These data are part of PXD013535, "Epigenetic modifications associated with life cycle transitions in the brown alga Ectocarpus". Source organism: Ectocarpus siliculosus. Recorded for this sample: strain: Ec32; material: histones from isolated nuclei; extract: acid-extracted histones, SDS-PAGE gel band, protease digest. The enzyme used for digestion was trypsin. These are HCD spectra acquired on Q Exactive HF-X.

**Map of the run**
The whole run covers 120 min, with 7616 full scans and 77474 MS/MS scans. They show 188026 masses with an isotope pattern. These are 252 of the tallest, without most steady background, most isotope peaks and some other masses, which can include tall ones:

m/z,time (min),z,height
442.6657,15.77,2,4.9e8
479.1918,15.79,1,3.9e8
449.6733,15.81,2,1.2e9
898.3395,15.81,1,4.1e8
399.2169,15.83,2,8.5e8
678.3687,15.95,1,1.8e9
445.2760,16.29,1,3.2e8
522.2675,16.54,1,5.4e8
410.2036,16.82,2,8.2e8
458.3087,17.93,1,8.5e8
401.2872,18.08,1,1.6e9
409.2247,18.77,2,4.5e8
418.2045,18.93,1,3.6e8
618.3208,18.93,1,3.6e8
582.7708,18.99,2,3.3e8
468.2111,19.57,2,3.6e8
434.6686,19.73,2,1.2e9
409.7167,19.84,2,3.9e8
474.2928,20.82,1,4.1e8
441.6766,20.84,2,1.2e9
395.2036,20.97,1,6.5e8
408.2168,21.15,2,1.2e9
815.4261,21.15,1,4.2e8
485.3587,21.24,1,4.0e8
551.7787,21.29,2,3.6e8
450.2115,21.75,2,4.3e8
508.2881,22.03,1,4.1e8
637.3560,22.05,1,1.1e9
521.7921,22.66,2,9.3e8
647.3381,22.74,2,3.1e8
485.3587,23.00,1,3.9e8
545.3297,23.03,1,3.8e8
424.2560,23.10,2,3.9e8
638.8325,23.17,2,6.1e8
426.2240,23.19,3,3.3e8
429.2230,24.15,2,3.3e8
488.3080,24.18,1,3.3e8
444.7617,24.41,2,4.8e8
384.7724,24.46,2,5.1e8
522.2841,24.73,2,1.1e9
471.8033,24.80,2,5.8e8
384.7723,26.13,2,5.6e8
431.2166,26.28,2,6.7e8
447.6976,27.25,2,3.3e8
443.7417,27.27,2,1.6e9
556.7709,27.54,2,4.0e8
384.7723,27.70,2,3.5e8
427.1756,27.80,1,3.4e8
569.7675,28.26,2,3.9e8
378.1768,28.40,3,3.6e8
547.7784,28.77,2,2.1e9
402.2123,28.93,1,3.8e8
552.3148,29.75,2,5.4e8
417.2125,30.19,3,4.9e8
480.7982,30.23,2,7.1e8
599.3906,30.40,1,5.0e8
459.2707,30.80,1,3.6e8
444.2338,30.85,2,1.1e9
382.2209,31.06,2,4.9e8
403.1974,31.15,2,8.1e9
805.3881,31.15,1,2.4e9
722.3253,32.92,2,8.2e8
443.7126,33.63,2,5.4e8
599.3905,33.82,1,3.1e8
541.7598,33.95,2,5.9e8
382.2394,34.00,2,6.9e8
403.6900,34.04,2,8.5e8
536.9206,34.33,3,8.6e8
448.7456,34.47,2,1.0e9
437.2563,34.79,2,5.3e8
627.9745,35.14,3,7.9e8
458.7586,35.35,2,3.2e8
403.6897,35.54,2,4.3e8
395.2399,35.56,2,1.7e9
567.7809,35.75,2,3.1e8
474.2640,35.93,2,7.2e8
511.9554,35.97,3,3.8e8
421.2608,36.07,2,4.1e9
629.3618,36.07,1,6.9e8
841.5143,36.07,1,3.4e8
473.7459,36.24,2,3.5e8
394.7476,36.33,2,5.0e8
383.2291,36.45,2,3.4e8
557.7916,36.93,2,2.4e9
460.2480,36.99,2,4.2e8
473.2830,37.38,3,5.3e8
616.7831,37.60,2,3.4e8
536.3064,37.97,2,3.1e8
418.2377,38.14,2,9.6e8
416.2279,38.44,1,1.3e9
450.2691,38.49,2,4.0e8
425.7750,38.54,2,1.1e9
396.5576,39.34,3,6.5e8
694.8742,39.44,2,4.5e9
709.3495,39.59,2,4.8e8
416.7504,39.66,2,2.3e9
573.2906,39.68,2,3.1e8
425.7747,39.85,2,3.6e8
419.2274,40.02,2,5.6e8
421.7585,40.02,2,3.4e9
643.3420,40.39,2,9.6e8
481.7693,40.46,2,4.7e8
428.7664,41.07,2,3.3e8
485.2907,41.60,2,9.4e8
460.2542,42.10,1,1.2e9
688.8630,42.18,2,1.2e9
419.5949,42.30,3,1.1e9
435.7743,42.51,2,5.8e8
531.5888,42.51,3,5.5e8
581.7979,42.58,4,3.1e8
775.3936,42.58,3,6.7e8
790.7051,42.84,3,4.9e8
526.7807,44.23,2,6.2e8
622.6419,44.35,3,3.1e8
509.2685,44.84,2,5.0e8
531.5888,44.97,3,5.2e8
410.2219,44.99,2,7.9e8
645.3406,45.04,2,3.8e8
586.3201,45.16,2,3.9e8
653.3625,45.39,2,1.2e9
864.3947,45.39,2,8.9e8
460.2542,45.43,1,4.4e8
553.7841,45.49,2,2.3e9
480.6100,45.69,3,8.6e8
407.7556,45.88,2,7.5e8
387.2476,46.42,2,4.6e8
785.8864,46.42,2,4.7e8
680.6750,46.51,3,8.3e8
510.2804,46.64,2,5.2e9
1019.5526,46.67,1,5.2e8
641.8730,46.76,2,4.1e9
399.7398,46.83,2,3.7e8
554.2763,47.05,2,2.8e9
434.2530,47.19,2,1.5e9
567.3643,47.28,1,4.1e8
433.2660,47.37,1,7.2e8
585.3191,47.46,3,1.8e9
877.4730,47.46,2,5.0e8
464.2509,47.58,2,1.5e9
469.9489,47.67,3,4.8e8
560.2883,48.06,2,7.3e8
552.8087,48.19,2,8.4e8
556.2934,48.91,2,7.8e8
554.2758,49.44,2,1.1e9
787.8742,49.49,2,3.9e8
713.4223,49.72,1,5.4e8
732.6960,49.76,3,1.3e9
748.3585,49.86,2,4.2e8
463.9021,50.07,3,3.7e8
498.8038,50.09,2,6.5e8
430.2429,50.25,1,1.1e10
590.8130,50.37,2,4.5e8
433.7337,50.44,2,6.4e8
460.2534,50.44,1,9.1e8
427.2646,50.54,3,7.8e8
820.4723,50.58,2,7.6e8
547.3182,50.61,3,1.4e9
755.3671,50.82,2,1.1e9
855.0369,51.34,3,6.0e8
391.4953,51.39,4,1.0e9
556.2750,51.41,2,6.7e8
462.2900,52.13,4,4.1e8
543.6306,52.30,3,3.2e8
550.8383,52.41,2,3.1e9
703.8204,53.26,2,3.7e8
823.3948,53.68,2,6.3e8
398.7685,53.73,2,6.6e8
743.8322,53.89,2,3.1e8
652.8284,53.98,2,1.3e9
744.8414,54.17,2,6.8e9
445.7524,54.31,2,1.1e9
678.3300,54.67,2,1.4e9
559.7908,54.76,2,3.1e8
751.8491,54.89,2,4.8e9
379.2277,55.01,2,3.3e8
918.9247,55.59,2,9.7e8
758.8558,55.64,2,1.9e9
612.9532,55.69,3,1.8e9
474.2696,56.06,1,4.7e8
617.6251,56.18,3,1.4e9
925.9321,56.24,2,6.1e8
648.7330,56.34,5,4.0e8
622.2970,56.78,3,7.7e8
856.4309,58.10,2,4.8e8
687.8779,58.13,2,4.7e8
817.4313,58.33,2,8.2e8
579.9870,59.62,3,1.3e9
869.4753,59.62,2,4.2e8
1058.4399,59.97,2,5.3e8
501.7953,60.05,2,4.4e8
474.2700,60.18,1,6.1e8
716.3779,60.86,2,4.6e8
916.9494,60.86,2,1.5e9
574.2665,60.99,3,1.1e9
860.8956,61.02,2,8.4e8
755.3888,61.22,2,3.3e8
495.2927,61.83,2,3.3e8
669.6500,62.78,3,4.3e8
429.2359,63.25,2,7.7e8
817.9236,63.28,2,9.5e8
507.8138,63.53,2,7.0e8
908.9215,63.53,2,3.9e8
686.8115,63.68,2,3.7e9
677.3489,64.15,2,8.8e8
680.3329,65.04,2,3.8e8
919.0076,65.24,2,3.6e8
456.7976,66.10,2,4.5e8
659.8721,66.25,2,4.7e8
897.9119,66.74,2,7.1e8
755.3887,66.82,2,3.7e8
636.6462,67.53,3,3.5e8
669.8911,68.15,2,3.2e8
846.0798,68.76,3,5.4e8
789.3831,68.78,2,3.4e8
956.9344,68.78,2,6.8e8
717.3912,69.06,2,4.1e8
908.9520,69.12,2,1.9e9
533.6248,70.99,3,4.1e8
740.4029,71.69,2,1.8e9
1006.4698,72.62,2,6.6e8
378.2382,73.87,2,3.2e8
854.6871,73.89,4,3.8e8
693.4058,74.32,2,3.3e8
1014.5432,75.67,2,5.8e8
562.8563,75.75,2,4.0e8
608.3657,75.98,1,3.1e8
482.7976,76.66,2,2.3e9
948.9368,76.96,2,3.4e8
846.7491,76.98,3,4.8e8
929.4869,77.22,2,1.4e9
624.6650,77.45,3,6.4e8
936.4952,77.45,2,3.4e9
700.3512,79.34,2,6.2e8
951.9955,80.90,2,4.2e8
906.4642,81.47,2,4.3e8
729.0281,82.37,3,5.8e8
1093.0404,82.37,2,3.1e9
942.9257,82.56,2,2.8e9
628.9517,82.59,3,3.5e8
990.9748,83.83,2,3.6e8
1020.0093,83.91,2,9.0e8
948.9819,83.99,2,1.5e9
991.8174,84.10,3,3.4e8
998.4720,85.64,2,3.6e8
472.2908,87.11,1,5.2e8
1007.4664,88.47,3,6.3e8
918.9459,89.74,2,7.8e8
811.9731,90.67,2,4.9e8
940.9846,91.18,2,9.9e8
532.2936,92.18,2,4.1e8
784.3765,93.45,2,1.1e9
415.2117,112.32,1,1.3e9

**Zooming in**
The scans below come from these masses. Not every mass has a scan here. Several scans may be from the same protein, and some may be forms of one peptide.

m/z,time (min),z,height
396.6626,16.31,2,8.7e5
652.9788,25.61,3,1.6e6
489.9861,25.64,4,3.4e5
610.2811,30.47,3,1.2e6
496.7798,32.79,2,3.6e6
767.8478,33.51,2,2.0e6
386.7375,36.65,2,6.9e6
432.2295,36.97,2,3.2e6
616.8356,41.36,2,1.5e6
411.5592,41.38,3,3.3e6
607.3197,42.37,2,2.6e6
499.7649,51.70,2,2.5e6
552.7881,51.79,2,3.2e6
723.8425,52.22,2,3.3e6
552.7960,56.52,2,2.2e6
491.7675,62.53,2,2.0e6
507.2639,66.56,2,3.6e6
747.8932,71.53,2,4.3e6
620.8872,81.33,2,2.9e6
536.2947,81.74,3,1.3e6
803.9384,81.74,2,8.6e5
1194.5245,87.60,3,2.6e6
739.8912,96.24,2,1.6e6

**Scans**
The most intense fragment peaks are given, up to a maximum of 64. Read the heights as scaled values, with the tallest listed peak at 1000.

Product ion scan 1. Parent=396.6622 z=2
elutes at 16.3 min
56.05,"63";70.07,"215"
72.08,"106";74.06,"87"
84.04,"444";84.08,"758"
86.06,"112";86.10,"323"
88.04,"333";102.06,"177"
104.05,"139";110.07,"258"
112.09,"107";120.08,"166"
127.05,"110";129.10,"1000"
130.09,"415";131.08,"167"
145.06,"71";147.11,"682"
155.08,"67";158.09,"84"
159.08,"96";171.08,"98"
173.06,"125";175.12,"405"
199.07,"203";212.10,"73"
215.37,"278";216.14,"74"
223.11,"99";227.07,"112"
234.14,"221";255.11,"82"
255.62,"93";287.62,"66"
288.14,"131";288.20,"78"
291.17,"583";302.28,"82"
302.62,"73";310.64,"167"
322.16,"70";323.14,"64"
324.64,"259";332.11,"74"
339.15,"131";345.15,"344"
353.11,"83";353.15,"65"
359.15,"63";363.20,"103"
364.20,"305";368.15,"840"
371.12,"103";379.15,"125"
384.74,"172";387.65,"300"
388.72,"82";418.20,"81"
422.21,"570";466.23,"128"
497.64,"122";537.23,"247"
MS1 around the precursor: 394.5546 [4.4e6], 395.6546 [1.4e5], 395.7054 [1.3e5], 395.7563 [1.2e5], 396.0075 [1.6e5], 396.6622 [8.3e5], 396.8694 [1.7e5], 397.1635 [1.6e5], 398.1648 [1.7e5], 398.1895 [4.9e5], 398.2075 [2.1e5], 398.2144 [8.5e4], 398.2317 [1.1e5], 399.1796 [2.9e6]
Best hit: unassigned

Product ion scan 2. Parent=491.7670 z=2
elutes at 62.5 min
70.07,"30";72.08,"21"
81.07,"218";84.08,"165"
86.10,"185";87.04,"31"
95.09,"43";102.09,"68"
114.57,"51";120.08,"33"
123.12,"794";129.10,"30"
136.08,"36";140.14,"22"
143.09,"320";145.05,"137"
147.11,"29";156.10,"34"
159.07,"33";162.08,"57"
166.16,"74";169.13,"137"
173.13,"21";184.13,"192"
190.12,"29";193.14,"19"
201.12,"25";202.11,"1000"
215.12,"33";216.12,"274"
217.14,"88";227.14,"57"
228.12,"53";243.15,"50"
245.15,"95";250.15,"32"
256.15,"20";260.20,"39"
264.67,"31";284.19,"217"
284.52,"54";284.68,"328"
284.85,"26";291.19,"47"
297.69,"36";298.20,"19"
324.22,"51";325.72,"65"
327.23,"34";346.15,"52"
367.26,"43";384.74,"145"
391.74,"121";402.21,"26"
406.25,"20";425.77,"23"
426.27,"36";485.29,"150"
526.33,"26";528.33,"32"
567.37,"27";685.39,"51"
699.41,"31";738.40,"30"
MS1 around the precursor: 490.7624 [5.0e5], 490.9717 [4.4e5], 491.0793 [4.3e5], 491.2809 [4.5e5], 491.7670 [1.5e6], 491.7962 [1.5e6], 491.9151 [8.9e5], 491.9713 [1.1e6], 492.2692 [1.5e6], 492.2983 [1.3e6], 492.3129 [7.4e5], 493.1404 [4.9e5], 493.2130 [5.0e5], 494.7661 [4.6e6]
Best hit: LMSIYDLK, 0.90
Source protein: Thioredoxin domain-containing protein (Esi_0094_0038, D7G910)
Peak labels:
mz,ion
86.10,imm. L/I
84.08,imm. K-NH3
217.14,a2
260.20,y2
136.08,imm. Y
738.40,y6
129.10,y1-H2O
147.11,y1

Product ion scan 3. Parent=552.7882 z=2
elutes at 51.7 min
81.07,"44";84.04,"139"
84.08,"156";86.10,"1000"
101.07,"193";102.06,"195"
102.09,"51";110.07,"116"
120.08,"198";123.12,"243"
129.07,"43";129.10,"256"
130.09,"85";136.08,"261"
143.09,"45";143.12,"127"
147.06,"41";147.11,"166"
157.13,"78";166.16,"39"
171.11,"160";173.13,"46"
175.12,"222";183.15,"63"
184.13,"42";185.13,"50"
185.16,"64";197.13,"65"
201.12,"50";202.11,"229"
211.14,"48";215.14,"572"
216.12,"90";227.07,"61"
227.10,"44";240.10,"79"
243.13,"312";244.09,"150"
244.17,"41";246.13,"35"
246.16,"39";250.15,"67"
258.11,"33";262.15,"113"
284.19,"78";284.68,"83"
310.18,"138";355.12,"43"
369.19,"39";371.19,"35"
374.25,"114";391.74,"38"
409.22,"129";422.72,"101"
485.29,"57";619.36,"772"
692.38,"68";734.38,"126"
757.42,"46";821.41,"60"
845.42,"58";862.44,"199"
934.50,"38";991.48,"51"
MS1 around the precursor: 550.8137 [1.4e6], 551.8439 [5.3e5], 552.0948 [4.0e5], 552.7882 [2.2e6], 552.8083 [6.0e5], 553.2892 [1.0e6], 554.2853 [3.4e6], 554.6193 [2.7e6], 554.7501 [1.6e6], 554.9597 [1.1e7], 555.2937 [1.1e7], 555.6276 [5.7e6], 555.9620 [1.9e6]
Best hit: LEQDPLFSR, 0.99
Source protein: Thioredoxin domain-containing protein (Esi_0094_0038, D7G910)
Peak labels:
mz,ion
86.10,imm. L/I
619.36,y5
215.14,a2
243.13,b2
175.12,y1
862.44,y7
120.08,imm. F
102.06,imm. E
101.07,imm. Q
244.09,int(QD)
84.04,imm. E-H2O
310.18,y5^2+
409.22,y3
734.38,y6
262.15,y2
422.72,y7-H2O^2+
240.10,int(EQ-H2O)
183.15,int(PL-CO)
845.42,y7-NH3
991.48,y8
211.14,int(PL)
371.19,b3
258.11,int(EQ)

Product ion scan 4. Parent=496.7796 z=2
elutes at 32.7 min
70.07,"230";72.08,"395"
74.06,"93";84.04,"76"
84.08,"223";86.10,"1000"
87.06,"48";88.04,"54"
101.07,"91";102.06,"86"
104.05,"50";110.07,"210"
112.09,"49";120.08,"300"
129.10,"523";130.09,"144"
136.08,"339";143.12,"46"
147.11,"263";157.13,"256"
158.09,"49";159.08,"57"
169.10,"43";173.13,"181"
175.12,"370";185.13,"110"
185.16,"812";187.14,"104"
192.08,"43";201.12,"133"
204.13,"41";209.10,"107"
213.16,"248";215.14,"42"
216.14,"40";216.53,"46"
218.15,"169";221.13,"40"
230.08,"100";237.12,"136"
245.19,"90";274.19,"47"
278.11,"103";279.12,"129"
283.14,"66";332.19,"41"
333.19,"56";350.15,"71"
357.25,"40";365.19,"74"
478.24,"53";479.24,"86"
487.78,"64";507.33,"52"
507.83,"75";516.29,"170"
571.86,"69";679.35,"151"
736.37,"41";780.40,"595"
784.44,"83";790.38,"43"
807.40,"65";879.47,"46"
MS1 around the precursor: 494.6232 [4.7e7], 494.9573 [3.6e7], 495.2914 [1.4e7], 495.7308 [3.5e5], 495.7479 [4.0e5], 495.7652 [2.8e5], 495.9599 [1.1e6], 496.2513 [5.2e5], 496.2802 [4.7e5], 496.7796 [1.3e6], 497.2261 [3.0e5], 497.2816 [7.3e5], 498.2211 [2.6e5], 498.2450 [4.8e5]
Best hit: LVTYNQVR, 0.99
Source protein: Tryptophan--tRNA ligase, cytoplasmic (TrpRS, D8LNT5)
Peak labels:
mz,ion
86.10,imm. L/I
185.16,a2
780.40,y6
72.08,imm. V
175.12,y1
136.08,imm. Y
213.16,b2
173.13,int(VT-CO)
516.29,y4
679.35,y5
201.12,int(VT)
278.11,int(YN)
74.06,imm. T
101.07,imm. Q
84.04,imm. Q-NH3
487.78,precursor-H2O^2+
158.09,y1-NH3
112.09,imm. R-NH3
87.06,imm. N
274.19,y2
879.47,y7

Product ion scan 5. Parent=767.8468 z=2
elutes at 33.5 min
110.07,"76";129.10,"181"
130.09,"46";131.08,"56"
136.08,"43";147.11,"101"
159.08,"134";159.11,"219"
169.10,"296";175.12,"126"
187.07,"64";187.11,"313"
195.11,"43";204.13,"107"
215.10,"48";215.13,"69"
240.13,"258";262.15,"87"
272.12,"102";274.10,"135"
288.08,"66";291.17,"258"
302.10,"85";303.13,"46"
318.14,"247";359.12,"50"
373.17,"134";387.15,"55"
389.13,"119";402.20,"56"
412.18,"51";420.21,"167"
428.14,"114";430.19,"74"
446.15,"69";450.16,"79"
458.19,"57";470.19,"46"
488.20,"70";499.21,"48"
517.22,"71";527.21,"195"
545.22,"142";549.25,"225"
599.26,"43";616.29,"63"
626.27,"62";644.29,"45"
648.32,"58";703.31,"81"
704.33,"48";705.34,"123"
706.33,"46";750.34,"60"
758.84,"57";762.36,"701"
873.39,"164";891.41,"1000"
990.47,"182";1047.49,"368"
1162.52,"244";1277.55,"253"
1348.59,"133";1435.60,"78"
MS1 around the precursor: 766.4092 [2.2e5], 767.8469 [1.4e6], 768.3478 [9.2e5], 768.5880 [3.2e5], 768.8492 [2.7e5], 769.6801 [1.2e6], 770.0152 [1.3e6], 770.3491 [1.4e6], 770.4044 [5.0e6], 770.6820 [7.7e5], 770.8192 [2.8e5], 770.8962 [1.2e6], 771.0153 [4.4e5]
Best hit: VSADDGVEGGVEESGK, 0.99
Source protein: Tryptophan--tRNA ligase, cytoplasmic (TrpRS, D8LNT5)
Peak labels:
mz,ion
891.41,y9
762.36,y8
1047.49,y11
187.11,b2
169.10,b2-H2O
240.13,b3-H2O
291.17,y3
1277.55,y13
1162.52,y12
549.25,y5
159.11,a2
527.21,b6-H2O
990.47,y10
129.10,y1-H2O
420.21,y4
873.39,y9-H2O
545.22,b6
274.10,int(SAD)
159.08,int(SA)
373.17,b4
1348.59,y14
705.34,y7
389.13,int(SADD)
204.13,y2
272.12,int(DGV)
147.11,y1
302.10,int(ADD)
517.22,a6
488.20,b5
288.08,int(DDG)
187.07,int(AD)
616.29,a7
626.27,b7-H2O
648.32,y6
758.84,precursor-H2O^2+
131.08,int(SA-CO)
402.20,y4-H2O
387.15,int(DDGV)
359.12,int(ADDG)
130.09,y1-NH3
470.19,b5-H2O
644.29,b7

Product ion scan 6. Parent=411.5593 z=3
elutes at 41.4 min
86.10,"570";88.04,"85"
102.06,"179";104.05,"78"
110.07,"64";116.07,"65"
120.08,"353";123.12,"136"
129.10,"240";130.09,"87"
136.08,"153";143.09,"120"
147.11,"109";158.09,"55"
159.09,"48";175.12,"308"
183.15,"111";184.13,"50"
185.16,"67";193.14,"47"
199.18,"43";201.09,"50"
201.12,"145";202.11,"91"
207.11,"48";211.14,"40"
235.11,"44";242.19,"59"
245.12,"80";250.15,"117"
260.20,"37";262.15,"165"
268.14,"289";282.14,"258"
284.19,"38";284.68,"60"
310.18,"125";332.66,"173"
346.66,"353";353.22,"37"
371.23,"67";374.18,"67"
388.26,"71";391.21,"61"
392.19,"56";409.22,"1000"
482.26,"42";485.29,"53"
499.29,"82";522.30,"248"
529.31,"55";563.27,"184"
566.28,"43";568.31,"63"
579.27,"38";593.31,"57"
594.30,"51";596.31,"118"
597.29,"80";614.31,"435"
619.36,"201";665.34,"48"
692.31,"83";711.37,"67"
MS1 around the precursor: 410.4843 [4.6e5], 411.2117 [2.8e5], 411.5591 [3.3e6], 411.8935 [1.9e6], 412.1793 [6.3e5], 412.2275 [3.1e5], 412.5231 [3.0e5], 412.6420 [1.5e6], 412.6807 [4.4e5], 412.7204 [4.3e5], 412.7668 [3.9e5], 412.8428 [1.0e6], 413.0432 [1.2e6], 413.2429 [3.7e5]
Relative to scan 3, the neutral mass is about 128.09 Da heavier. Recurring here: scan 3's y1, y2, y3, y5 and y5^2+. Moved by the same mass: scan 3's b2 to 371.23 (b3 here), b3 to 499.29 (b4 here).
Best hit: KLEQDPLFSR, 0.99
Source protein: Thioredoxin domain-containing protein (Esi_0094_0038, D7G910)
Peak labels:
mz,ion
409.22,y3
86.10,imm. L/I
614.31,b5
120.08,imm. F
175.12,y1
522.30,y4
619.36,y5
102.06,imm. E
262.15,y2
310.18,y5^2+
596.31,b5-H2O
183.15,int(PL-CO)
88.04,imm. D
499.29,b4
245.12,y2-NH3
597.29,b5-NH3
371.23,b3
711.37,b6
391.21,y3-H2O
242.19,b2
392.19,y3-NH3
158.09,y1-NH3
207.11,int(FS-CO)
235.11,int(FS)
482.26,b4-NH3
211.14,int(PL)
353.22,b3-H2O

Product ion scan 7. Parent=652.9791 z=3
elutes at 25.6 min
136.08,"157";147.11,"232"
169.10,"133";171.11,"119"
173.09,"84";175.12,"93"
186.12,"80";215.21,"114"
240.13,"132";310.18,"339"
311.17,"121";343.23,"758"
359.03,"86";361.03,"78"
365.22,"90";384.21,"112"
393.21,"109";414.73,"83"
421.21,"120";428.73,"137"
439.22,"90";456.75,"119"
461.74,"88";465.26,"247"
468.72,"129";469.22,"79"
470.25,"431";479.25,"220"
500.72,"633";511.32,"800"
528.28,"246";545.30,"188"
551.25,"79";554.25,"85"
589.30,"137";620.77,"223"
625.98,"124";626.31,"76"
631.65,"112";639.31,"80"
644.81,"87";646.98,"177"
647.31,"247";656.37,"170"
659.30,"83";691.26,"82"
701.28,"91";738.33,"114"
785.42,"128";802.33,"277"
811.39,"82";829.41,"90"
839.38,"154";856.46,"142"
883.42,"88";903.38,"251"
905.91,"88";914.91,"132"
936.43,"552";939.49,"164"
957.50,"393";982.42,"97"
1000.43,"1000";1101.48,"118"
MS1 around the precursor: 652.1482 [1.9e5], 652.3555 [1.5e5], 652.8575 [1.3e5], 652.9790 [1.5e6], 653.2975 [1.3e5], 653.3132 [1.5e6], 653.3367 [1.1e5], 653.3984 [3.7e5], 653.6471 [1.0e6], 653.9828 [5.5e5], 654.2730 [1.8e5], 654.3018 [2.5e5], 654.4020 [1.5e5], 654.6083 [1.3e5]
Best hit: KGLGGDKEATPTTM[+15.9949]DEYK, 0.99
Source protein: Thioredoxin domain-containing protein (Esi_0094_0038, D7G910)
Peak labels:
mz,ion
1000.43,y8
500.72,y8^2+
936.43,y8-CH4SO
470.25,b10-H2O^2+
957.50,b10
310.18,y2
802.33,y6
903.38,y7
647.31,precursor-NH3^3+
528.28,b6
147.11,y1
479.25,b10^2+
646.98,precursor-H2O^3+
656.37,b7
939.49,b10-H2O
136.08,imm. Y
839.38,y7-CH4SO
856.46,b9
428.73,b9^2+
169.10,b2-NH3
468.72,y8-CH4SO^2+
785.42,b8
421.21,y3-H2O
171.11,int(GL)
1101.48,y9
738.33,y6-CH4SO
631.65,precursor-CH4SO^3+
384.21,b8-H2O^2+
393.21,b8^2+
982.42,y8-H2O
701.28,y5
439.22,y3
905.91,b17^2+
554.25,y4
173.09,int(AT)
691.26,int(PTTM[+15.9949]DE)
186.12,b2
551.25,y9^2+

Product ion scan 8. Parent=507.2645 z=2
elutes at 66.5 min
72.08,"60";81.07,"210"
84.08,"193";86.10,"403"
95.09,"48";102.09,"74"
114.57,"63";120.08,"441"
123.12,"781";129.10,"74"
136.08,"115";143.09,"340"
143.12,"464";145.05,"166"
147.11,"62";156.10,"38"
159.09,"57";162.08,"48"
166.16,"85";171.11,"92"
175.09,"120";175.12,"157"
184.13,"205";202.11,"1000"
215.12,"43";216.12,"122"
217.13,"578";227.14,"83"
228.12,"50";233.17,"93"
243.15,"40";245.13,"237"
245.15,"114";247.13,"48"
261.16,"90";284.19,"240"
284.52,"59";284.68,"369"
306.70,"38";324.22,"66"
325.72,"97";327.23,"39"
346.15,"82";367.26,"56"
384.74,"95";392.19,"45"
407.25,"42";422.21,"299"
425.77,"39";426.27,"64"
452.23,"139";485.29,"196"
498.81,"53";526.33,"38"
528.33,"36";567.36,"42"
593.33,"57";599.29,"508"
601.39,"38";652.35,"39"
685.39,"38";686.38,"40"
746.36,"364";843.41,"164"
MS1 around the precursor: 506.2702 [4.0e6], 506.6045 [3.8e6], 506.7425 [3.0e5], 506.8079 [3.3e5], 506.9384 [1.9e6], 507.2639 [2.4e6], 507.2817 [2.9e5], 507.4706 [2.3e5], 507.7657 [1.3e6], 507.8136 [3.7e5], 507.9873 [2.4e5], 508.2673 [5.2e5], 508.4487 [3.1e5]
Best hit: GLPFFYNR, 0.99
Source protein: Thioredoxin domain-containing protein (Esi_0094_0038, D7G910)
Peak labels:
mz,ion
599.29,y4
143.12,a2
120.08,imm. F
86.10,imm. L/I
746.36,y5
422.21,y6^2+
843.41,y6
175.12,y1
452.23,y3
136.08,imm. Y
171.11,b2
392.19,int(PFF)

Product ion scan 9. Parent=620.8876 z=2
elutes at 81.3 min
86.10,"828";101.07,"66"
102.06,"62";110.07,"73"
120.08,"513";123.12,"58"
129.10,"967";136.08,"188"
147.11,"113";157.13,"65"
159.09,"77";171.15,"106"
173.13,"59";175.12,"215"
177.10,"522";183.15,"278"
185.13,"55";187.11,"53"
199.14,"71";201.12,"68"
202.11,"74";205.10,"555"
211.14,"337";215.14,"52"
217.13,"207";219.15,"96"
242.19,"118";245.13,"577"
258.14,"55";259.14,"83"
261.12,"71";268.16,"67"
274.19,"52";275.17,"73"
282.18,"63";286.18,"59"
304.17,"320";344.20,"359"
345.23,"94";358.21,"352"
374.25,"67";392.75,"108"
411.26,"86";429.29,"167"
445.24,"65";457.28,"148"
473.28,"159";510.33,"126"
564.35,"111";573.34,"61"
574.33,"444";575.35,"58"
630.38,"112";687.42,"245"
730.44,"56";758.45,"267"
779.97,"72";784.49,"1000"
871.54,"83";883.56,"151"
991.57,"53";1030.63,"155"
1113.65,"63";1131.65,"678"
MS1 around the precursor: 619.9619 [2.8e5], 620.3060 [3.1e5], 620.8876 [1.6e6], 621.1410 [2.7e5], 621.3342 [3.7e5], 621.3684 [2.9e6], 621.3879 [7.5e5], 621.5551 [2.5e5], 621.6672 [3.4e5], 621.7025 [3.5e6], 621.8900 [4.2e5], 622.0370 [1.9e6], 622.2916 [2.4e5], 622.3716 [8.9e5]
Best hit: LPFVPISLVQK, 0.99
Source protein: Calcium load-activated calcium channel (Esi_0431_0003, D7G127)
Peak labels:
mz,ion
784.49,y7
129.10,y1-H2O
86.10,imm. L/I
120.08,imm. F
344.20,int(PFV)
358.21,b3
211.14,b2
183.15,a2
429.29,a4
1030.63,y9
883.56,y8
457.28,b4
510.33,int(PISLV)
147.11,y1
564.35,y10^2+
392.75,y7^2+
411.26,int(PISL)
275.17,y2
101.07,imm. Q
258.14,y2-NH3
Likely interfering peptide: GFVVSLKPYLALTQAVR, 3+, precursor 621.37. Ions: y1 175.12, b2 205.10, y2 274.19, b3 304.17, y4 473.28, y5 574.33, y6 687.42, y7 758.45, y8 871.54, b9 991.57, y10 1131.65

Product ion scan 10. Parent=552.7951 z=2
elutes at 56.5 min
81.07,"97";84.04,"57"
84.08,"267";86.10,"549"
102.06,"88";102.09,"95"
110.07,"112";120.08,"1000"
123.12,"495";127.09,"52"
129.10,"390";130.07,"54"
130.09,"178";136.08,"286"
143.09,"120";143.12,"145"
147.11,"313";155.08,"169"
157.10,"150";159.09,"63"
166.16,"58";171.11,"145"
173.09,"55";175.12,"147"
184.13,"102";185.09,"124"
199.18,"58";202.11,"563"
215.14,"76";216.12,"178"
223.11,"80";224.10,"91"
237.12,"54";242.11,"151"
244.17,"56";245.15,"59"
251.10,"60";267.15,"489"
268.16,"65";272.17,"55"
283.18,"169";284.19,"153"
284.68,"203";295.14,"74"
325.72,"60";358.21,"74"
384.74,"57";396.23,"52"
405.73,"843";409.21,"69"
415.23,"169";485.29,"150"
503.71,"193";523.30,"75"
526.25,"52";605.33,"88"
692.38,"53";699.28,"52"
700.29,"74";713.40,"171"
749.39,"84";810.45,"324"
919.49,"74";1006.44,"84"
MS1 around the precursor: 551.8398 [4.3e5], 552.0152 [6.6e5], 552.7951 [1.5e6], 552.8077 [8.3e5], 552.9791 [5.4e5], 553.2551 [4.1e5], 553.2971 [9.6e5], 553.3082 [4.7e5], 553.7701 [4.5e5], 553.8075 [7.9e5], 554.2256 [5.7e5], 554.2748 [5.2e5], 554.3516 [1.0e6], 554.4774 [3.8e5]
Best hit: FFPGLQGPGGK, 0.99
Source protein: Tryptophan--tRNA ligase, cytoplasmic (TrpRS, D8LNT5)
Peak labels:
mz,ion
120.08,imm. F
405.73,y9^2+
86.10,imm. L/I
267.15,a2
129.10,y1-H2O
810.45,y9
147.11,y1
84.08,imm. K-NH3
130.09,y1-NH3
713.40,y8
415.23,y5
358.21,y4
295.14,b2
268.16,int(PGL)
84.04,imm. Q-NH3
396.23,int(PGLQ)

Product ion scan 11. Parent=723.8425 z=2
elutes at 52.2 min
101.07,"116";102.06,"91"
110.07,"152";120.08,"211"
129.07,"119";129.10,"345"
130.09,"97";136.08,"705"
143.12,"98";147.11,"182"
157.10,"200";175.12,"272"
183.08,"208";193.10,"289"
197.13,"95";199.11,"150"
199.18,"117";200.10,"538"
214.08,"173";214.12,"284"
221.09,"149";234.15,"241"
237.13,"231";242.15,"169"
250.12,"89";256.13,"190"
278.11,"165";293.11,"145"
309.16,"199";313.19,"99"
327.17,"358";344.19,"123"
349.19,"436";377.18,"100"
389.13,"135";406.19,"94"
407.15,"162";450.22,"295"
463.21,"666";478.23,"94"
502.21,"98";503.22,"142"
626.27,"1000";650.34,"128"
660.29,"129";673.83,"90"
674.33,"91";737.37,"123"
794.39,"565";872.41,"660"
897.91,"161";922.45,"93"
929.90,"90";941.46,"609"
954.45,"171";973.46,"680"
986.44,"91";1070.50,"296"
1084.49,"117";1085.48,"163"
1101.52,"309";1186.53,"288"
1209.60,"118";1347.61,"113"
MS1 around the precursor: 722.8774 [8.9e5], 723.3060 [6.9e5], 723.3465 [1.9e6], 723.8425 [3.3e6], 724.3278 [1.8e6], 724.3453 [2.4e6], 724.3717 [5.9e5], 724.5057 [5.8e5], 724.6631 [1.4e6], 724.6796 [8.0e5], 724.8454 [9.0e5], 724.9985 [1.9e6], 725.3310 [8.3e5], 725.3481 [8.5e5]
Best hit: VGGYEFGSSITDSK, 0.99
Source protein: Uncharacterized protein (Esi_0000_0488, D8LBJ4)
Peak labels:
mz,ion
136.08,imm. Y
941.46,y9
794.39,y8
349.19,a4
129.10,a2
1070.50,y10
450.22,y4
214.12,b3
234.15,y2
120.08,imm. F
157.10,b2
147.11,y1
278.11,int(GGY)
407.15,int(GGYE)
650.34,y6
737.37,y7
1347.61,y13
377.18,b4
130.09,y1-NH3
102.06,imm. E

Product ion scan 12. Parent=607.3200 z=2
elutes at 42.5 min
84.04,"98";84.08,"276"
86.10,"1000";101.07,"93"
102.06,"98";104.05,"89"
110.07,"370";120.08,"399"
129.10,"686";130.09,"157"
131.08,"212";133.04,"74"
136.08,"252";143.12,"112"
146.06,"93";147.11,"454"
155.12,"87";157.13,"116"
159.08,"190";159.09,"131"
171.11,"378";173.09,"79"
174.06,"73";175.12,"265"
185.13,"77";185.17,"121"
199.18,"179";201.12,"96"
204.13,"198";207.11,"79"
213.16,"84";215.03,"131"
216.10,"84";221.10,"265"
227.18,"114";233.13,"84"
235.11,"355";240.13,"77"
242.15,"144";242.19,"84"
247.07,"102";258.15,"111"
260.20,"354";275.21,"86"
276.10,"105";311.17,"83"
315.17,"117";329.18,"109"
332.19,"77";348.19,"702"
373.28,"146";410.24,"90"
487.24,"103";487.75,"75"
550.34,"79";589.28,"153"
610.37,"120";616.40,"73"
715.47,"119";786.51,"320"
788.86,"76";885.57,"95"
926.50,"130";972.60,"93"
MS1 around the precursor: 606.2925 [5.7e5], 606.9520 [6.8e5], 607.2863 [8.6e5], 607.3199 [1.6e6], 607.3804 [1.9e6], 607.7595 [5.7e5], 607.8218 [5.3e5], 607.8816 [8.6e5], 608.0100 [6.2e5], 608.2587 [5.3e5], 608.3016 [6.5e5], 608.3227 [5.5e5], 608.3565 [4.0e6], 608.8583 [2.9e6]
Best hit: unknown

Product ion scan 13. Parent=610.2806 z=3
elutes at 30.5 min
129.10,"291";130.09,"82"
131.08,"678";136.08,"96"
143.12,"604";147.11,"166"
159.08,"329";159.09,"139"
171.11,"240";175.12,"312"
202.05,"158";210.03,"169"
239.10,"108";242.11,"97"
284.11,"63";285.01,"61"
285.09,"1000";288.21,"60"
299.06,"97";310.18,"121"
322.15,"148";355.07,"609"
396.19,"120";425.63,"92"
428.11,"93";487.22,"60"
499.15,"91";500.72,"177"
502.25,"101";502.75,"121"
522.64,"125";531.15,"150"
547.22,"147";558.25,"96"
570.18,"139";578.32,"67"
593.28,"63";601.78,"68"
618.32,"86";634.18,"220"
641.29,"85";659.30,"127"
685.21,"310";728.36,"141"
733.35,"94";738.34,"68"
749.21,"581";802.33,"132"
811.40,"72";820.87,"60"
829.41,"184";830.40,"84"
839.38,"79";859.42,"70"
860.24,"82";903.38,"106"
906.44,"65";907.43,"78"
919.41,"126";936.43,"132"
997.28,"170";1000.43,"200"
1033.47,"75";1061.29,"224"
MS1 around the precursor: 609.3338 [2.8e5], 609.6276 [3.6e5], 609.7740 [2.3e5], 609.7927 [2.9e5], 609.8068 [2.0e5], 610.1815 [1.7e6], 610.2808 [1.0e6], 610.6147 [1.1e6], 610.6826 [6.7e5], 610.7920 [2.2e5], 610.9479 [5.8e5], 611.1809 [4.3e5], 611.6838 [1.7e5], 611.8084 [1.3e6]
Compared with scan 7, this peptide measures about 128.10 Da lighter. Shared peaks include that scan's y1, y2, y6, y7, y8 and y8^2+. Moved by the same mass: that scan's b9 to 728.36 (b8 here), b10 to 829.41 (b9 here).
Best hit: GLGGDKEATPTTM[+15.9949]DEYK, 0.90
Source protein: Thioredoxin domain-containing protein (Esi_0094_0038, D7G910)
Peak labels:
mz,ion
143.12,a2
129.10,y1-H2O
171.11,b2
1000.43,y8
829.41,b9
500.72,y8^2+
147.11,y1
728.36,b8
802.33,y6
936.43,y8-CH4SO
310.18,y2
903.38,y7
136.08,imm. Y
130.09,y1-NH3
839.38,y7-CH4SO
811.40,b9-H2O
820.87,y15-H2O^2+

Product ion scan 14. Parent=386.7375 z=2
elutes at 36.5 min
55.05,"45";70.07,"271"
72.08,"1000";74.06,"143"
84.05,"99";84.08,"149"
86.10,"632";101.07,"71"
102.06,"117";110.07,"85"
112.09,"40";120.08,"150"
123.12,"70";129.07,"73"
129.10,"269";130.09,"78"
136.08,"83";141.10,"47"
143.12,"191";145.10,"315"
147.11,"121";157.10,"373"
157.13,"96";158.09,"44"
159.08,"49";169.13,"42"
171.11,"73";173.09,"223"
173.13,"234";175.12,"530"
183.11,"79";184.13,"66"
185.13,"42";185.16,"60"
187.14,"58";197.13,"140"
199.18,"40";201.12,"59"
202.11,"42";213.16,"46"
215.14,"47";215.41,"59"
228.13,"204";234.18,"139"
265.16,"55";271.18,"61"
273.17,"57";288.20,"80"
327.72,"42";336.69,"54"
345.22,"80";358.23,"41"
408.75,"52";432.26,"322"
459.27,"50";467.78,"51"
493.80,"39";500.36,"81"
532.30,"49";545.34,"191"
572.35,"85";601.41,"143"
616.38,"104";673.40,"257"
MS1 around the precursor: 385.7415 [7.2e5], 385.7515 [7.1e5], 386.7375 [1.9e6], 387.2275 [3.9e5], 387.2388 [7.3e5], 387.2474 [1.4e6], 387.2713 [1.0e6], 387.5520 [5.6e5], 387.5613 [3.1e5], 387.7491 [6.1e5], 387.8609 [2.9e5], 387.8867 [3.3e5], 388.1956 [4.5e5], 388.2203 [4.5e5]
Best hit: VGALSGLR, 0.75 / VQLSGLR, 0.10 / VGALEKR, 0.10
Different peptides fit this precursor.
Source protein: Thioredoxin domain-containing protein (Esi_0094_0038, D7G910), if the peptide is right
Peak labels, assuming the first:
mz,ion
72.08,imm. V
86.10,imm. L/I
175.12,y1
157.10,b2
432.26,y4
129.10,a2
673.40,y7
173.13,int(LS-CO)
228.13,b3
143.12,int(GL-CO)
545.34,y5
616.38,y6
157.13,int(AL-CO)
345.22,y3
288.20,y2
183.11,int(LS-H2O)
129.07,int(GA)
171.11,int(GL)
101.07,int(GA-CO)
271.18,y2-NH3
201.12,int(LS)
273.17,y5^2+
158.09,y1-NH3
185.13,int(AL)
112.09,imm. R-NH3

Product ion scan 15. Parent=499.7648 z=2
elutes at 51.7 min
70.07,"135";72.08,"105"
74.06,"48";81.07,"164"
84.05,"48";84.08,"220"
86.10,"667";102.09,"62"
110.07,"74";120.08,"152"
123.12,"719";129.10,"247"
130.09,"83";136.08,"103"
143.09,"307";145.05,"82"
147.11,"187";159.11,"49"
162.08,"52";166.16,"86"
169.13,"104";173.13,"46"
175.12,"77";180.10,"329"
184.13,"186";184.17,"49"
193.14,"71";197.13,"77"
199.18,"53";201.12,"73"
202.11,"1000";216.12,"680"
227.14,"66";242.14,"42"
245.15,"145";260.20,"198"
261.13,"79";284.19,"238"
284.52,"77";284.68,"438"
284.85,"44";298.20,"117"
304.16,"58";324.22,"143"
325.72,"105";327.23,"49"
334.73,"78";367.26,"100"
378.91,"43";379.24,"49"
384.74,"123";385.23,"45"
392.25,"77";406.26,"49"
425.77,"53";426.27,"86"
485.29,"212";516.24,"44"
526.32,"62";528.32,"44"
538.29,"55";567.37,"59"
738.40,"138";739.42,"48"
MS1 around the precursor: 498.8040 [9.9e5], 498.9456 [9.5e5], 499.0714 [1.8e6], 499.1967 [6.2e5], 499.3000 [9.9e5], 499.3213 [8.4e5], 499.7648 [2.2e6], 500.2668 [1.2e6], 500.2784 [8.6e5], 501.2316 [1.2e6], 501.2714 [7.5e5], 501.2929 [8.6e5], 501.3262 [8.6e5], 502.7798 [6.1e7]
Relative to scan 2, the neutral mass is about 16.00 Da heavier. The peaks in common include scan 2's y1, y2 and y6.
Best hit: LM[+15.9949]SIYDLK, 0.99
Source protein: Thioredoxin domain-containing protein (Esi_0094_0038, D7G910)
Peak labels:
mz,ion
86.10,imm. L/I
129.10,y1-H2O
84.08,imm. K-NH3
260.20,y2
147.11,y1
738.40,y6
136.08,imm. Y
130.09,y1-NH3
261.13,b2
197.13,b2-CH4SO
538.29,y4

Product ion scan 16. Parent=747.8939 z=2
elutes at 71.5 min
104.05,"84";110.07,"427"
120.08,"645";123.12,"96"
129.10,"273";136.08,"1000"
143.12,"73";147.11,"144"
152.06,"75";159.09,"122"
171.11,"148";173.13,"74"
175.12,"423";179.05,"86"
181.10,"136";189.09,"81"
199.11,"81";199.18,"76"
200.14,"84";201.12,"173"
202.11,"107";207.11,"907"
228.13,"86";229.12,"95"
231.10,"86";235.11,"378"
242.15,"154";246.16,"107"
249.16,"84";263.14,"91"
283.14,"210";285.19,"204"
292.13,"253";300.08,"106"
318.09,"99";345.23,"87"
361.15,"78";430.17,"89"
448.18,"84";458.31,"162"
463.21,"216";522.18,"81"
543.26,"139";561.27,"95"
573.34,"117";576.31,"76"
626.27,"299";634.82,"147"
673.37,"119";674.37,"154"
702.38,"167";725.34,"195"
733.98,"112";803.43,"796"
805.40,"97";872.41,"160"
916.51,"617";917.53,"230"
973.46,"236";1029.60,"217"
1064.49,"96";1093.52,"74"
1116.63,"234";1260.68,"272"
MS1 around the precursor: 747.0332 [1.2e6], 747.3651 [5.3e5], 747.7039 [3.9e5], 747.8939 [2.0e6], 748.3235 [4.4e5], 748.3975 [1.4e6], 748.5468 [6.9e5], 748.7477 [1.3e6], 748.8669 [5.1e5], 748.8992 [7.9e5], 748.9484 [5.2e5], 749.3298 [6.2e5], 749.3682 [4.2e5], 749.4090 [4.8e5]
Best hit: SFGSSLITEDIVAR, 0.99
Source protein: Tryptophan--tRNA ligase, cytoplasmic (TrpRS, D8LNT5)
Peak labels:
mz,ion
207.11,a2
803.43,y7
120.08,imm. F
916.51,y8
175.12,y1
235.11,b2
1260.68,y12
292.13,b3
1116.63,y10
1029.60,y9
201.12,int(SL)
702.38,y6
458.31,y4
171.11,int(VA)
573.34,y5
246.16,y2
561.27,b6-H2O
229.12,int(DI)
345.23,y3
231.10,int(TE)
448.18,b5-H2O
361.15,b4-H2O
173.13,int(SL-CO)
143.12,int(VA-CO)

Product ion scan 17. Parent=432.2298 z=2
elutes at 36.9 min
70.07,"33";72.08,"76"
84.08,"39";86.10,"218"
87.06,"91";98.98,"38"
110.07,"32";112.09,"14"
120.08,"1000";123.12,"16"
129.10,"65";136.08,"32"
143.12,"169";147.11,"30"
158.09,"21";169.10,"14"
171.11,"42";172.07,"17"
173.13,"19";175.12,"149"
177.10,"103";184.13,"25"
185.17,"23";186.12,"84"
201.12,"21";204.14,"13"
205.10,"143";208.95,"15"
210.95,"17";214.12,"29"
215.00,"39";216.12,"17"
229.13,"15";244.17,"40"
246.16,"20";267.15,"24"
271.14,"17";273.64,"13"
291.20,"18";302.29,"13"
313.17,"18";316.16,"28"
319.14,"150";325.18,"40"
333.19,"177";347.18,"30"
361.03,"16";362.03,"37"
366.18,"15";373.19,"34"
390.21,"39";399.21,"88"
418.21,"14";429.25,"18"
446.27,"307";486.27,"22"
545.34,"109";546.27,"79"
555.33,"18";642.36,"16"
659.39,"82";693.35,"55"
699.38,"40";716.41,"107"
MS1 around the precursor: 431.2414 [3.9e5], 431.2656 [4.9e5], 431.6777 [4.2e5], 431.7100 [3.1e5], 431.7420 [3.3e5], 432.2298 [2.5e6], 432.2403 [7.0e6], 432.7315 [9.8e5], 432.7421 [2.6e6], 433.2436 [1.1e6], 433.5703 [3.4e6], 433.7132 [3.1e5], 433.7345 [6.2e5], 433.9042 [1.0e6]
Best hit: GLFFSHR, 0.90
Source protein: Tryptophan--tRNA ligase, cytoplasmic (TrpRS, D8LNT5)
Peak labels:
mz,ion
120.08,imm. F
86.10,imm. L/I
143.12,a2
175.12,y1
399.21,y3
546.27,y4
693.35,y5
171.11,b2
110.07,imm. H
347.18,y5^2+
158.09,y1-NH3
112.09,imm. R-NH3
273.64,y4^2+
Likely interfering peptide: FGNVISAR, 2+, precursor 432.24. Ions: b2 205.10, y2 246.16, b3 319.14, y3 333.19, y4 446.27, y5 545.34, y6 659.39, y7 716.41

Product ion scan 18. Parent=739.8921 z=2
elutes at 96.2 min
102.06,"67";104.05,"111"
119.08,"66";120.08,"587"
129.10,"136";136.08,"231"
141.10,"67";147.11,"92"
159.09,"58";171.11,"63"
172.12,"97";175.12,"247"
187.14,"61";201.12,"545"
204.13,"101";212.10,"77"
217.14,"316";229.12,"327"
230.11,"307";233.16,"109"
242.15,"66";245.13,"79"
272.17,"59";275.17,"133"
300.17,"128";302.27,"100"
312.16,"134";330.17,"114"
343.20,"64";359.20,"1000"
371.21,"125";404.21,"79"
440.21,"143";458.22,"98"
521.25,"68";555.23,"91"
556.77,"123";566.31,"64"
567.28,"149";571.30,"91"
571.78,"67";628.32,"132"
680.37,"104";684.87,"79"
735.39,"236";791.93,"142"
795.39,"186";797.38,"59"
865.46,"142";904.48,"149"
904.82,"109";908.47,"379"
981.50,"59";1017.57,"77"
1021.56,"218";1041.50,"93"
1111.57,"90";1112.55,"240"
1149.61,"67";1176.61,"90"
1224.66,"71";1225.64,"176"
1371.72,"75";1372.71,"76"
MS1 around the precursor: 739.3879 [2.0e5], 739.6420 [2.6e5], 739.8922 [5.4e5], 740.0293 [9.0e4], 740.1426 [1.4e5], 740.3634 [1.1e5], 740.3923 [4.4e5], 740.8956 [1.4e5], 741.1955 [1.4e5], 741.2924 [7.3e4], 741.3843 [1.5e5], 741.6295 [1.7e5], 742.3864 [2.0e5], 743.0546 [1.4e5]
Best hit: DLTQILDLYEAGK, 0.99
Source protein: Tryptophan--tRNA ligase, cytoplasmic (TrpRS, D8LNT5)
Peak labels:
mz,ion
201.12,a2
908.47,y8
229.12,b2
136.08,imm. Y
1021.56,y9
795.39,y7
567.28,y5
440.21,b4-H2O
129.10,y1-H2O
312.16,b3-H2O
275.17,y3
330.17,b3
680.37,y6
204.13,y2
458.22,b4
147.11,y1
404.21,y4
1149.61,y10
102.06,imm. E
343.20,int(LTQ)

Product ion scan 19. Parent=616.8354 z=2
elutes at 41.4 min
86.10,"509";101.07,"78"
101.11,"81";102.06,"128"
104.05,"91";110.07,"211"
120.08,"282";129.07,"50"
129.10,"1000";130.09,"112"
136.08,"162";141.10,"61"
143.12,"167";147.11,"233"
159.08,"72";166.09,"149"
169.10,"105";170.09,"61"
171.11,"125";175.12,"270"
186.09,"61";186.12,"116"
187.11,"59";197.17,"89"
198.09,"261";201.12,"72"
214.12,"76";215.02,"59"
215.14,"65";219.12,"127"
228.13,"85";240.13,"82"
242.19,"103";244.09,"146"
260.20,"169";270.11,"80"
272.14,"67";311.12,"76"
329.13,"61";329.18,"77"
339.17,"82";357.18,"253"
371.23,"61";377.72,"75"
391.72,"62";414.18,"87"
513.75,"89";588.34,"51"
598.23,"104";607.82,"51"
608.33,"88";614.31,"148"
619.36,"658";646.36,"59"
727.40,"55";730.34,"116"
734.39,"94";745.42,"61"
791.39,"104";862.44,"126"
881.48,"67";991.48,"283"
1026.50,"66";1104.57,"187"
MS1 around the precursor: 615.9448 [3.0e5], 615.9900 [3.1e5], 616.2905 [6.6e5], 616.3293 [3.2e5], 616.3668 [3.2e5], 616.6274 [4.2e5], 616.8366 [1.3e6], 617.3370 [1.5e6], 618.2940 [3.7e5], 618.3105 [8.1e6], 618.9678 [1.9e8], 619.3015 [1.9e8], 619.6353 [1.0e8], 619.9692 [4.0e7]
The same neutral mass as scan 6, at another charge and at about the same time. Shared peaks include that scan's b2, b5, y1 and y5.
Best hit: KLEQDPLFSR, 0.99
Source protein: Thioredoxin domain-containing protein (Esi_0094_0038, D7G910)
Peak labels:
mz,ion
619.36,y5
86.10,imm. L/I
991.48,y8
120.08,imm. F
175.12,y1
1104.57,y9
614.31,b5
102.06,imm. E
862.44,y7
242.19,b2
734.39,y6
608.33,precursor-NH3^2+
101.11,a1
101.07,imm. Q

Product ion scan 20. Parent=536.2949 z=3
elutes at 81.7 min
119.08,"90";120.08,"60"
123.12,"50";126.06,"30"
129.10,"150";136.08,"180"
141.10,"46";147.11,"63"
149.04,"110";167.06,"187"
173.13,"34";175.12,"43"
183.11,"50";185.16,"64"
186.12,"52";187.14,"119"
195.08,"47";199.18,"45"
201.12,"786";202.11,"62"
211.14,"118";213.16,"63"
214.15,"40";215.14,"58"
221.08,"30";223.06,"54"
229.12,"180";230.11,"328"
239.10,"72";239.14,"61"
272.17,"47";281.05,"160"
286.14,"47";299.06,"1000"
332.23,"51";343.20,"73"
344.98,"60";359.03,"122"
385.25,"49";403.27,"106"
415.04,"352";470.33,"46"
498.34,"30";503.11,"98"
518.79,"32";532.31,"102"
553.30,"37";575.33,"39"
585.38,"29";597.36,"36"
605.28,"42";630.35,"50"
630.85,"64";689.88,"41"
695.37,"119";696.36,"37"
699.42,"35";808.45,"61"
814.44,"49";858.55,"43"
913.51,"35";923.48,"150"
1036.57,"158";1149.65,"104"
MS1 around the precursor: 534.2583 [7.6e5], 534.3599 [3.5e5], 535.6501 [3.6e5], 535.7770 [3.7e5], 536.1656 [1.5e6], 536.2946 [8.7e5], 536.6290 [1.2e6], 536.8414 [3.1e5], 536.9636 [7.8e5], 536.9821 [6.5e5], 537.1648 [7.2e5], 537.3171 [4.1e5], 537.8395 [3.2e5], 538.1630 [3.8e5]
Relative to scan 18, this peptide measures about 128.09 Da heavier. Shared peaks include that scan's b2 and y1. Shifted by that mass: that scan's y2 to 332.23 (y3 here), y3 to 403.27 (y4 here), y4 to 532.31 (y5 here), y5 to 695.37 (y6 here), y6 to 808.45 (y7 here).
Best hit: DLTQILDLYEAGKK, 0.99
Source protein: Tryptophan--tRNA ligase, cytoplasmic (TrpRS, D8LNT5)
Peak labels:
mz,ion
201.12,a2
229.12,b2
136.08,imm. Y
1036.57,y9
923.48,y8
129.10,y1-H2O
695.37,y6
403.27,y4
1149.65,y10
532.31,y5
343.20,int(LTQ)
630.85,y11-NH3^2+
147.11,y1
808.45,y7
332.23,y3
630.35,y11-H2O^2+
385.25,y4-H2O
689.88,y12^2+
575.33,y10^2+
553.30,b5-H2O
518.79,y9^2+

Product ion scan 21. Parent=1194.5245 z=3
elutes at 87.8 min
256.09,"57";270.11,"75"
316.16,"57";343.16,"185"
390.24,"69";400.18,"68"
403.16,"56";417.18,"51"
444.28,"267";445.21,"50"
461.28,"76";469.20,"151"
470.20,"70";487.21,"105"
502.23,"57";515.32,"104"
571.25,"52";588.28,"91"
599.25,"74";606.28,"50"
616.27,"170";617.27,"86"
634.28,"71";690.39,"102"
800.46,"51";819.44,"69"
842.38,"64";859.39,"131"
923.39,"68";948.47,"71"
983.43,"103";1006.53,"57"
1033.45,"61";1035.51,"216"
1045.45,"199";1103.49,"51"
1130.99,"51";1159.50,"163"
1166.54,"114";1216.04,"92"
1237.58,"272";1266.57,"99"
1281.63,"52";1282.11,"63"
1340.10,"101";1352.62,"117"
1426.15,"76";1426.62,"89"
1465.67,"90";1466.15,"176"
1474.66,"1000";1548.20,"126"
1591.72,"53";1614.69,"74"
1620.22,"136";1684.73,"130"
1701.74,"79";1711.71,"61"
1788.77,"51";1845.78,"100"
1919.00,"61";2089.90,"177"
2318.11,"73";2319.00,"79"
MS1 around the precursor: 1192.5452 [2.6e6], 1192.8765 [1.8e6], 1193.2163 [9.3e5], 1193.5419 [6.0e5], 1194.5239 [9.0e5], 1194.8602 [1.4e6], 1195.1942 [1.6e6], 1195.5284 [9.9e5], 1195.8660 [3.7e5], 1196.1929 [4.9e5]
Best hit: unassigned

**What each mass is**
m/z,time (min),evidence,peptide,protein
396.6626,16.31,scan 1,unassigned,-
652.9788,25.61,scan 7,KGLGGDKEATPTTM[+15.9949]DEYK,Thioredoxin domain-containing protein (D7G910)
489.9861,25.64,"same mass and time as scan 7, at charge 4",KGLGGDKEATPTTM[+15.9949]DEYK,Thioredoxin domain-containing protein (D7G910)
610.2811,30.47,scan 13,GLGGDKEATPTTM[+15.9949]DEYK,Thioredoxin domain-containing protein (D7G910)
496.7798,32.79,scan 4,LVTYNQVR,TrpRS
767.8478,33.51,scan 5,VSADDGVEGGVEESGK,TrpRS
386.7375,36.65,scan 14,VGALSGLR (uncertain),"Thioredoxin domain-containing protein (D7G910), if the peptide is right"
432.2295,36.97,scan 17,GLFFSHR,TrpRS
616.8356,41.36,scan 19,KLEQDPLFSR,Thioredoxin domain-containing protein (D7G910)
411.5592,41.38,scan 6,KLEQDPLFSR,Thioredoxin domain-containing protein (D7G910)
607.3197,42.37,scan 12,unassigned,-
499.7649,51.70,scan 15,LM[+15.9949]SIYDLK,Thioredoxin domain-containing protein (D7G910)
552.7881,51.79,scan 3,LEQDPLFSR,Thioredoxin domain-containing protein (D7G910)
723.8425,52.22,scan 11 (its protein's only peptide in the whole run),VGGYEFGSSITDSK,Uncharacterized protein (D8LBJ4) (rests on one peptide)
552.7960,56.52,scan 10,FFPGLQGPGGK,TrpRS
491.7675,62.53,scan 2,LMSIYDLK,Thioredoxin domain-containing protein (D7G910)
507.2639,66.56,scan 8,GLPFFYNR,Thioredoxin domain-containing protein (D7G910)
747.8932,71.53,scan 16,SFGSSLITEDIVAR,TrpRS
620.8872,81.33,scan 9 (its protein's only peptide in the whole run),LPFVPISLVQK,Calcium load-activated calcium channel (D7G127) (rests on one peptide)
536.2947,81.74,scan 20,DLTQILDLYEAGKK,TrpRS
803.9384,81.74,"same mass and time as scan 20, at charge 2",DLTQILDLYEAGKK,TrpRS
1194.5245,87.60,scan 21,unassigned,-
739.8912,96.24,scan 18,DLTQILDLYEAGK,TrpRS

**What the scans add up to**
- Scans 2, 3, 6, 7, 8, 13, 15 and 19: 6 peptides of Thioredoxin domain-containing protein (Esi_0094_0038, D7G910). These scans cover residues 93-100, 105-112, 156-165 and 168-185 of its 185 residues. Scan 14 may belong here too.
- Scans 4, 5, 10, 16, 17, 18 and 20: 7 peptides of Tryptophan--tRNA ligase, cytoplasmic (TrpRS, D8LNT5). These scans cover residues 193-208, 236-249, 265-285, 385-392 and 467-477 of its 609 residues.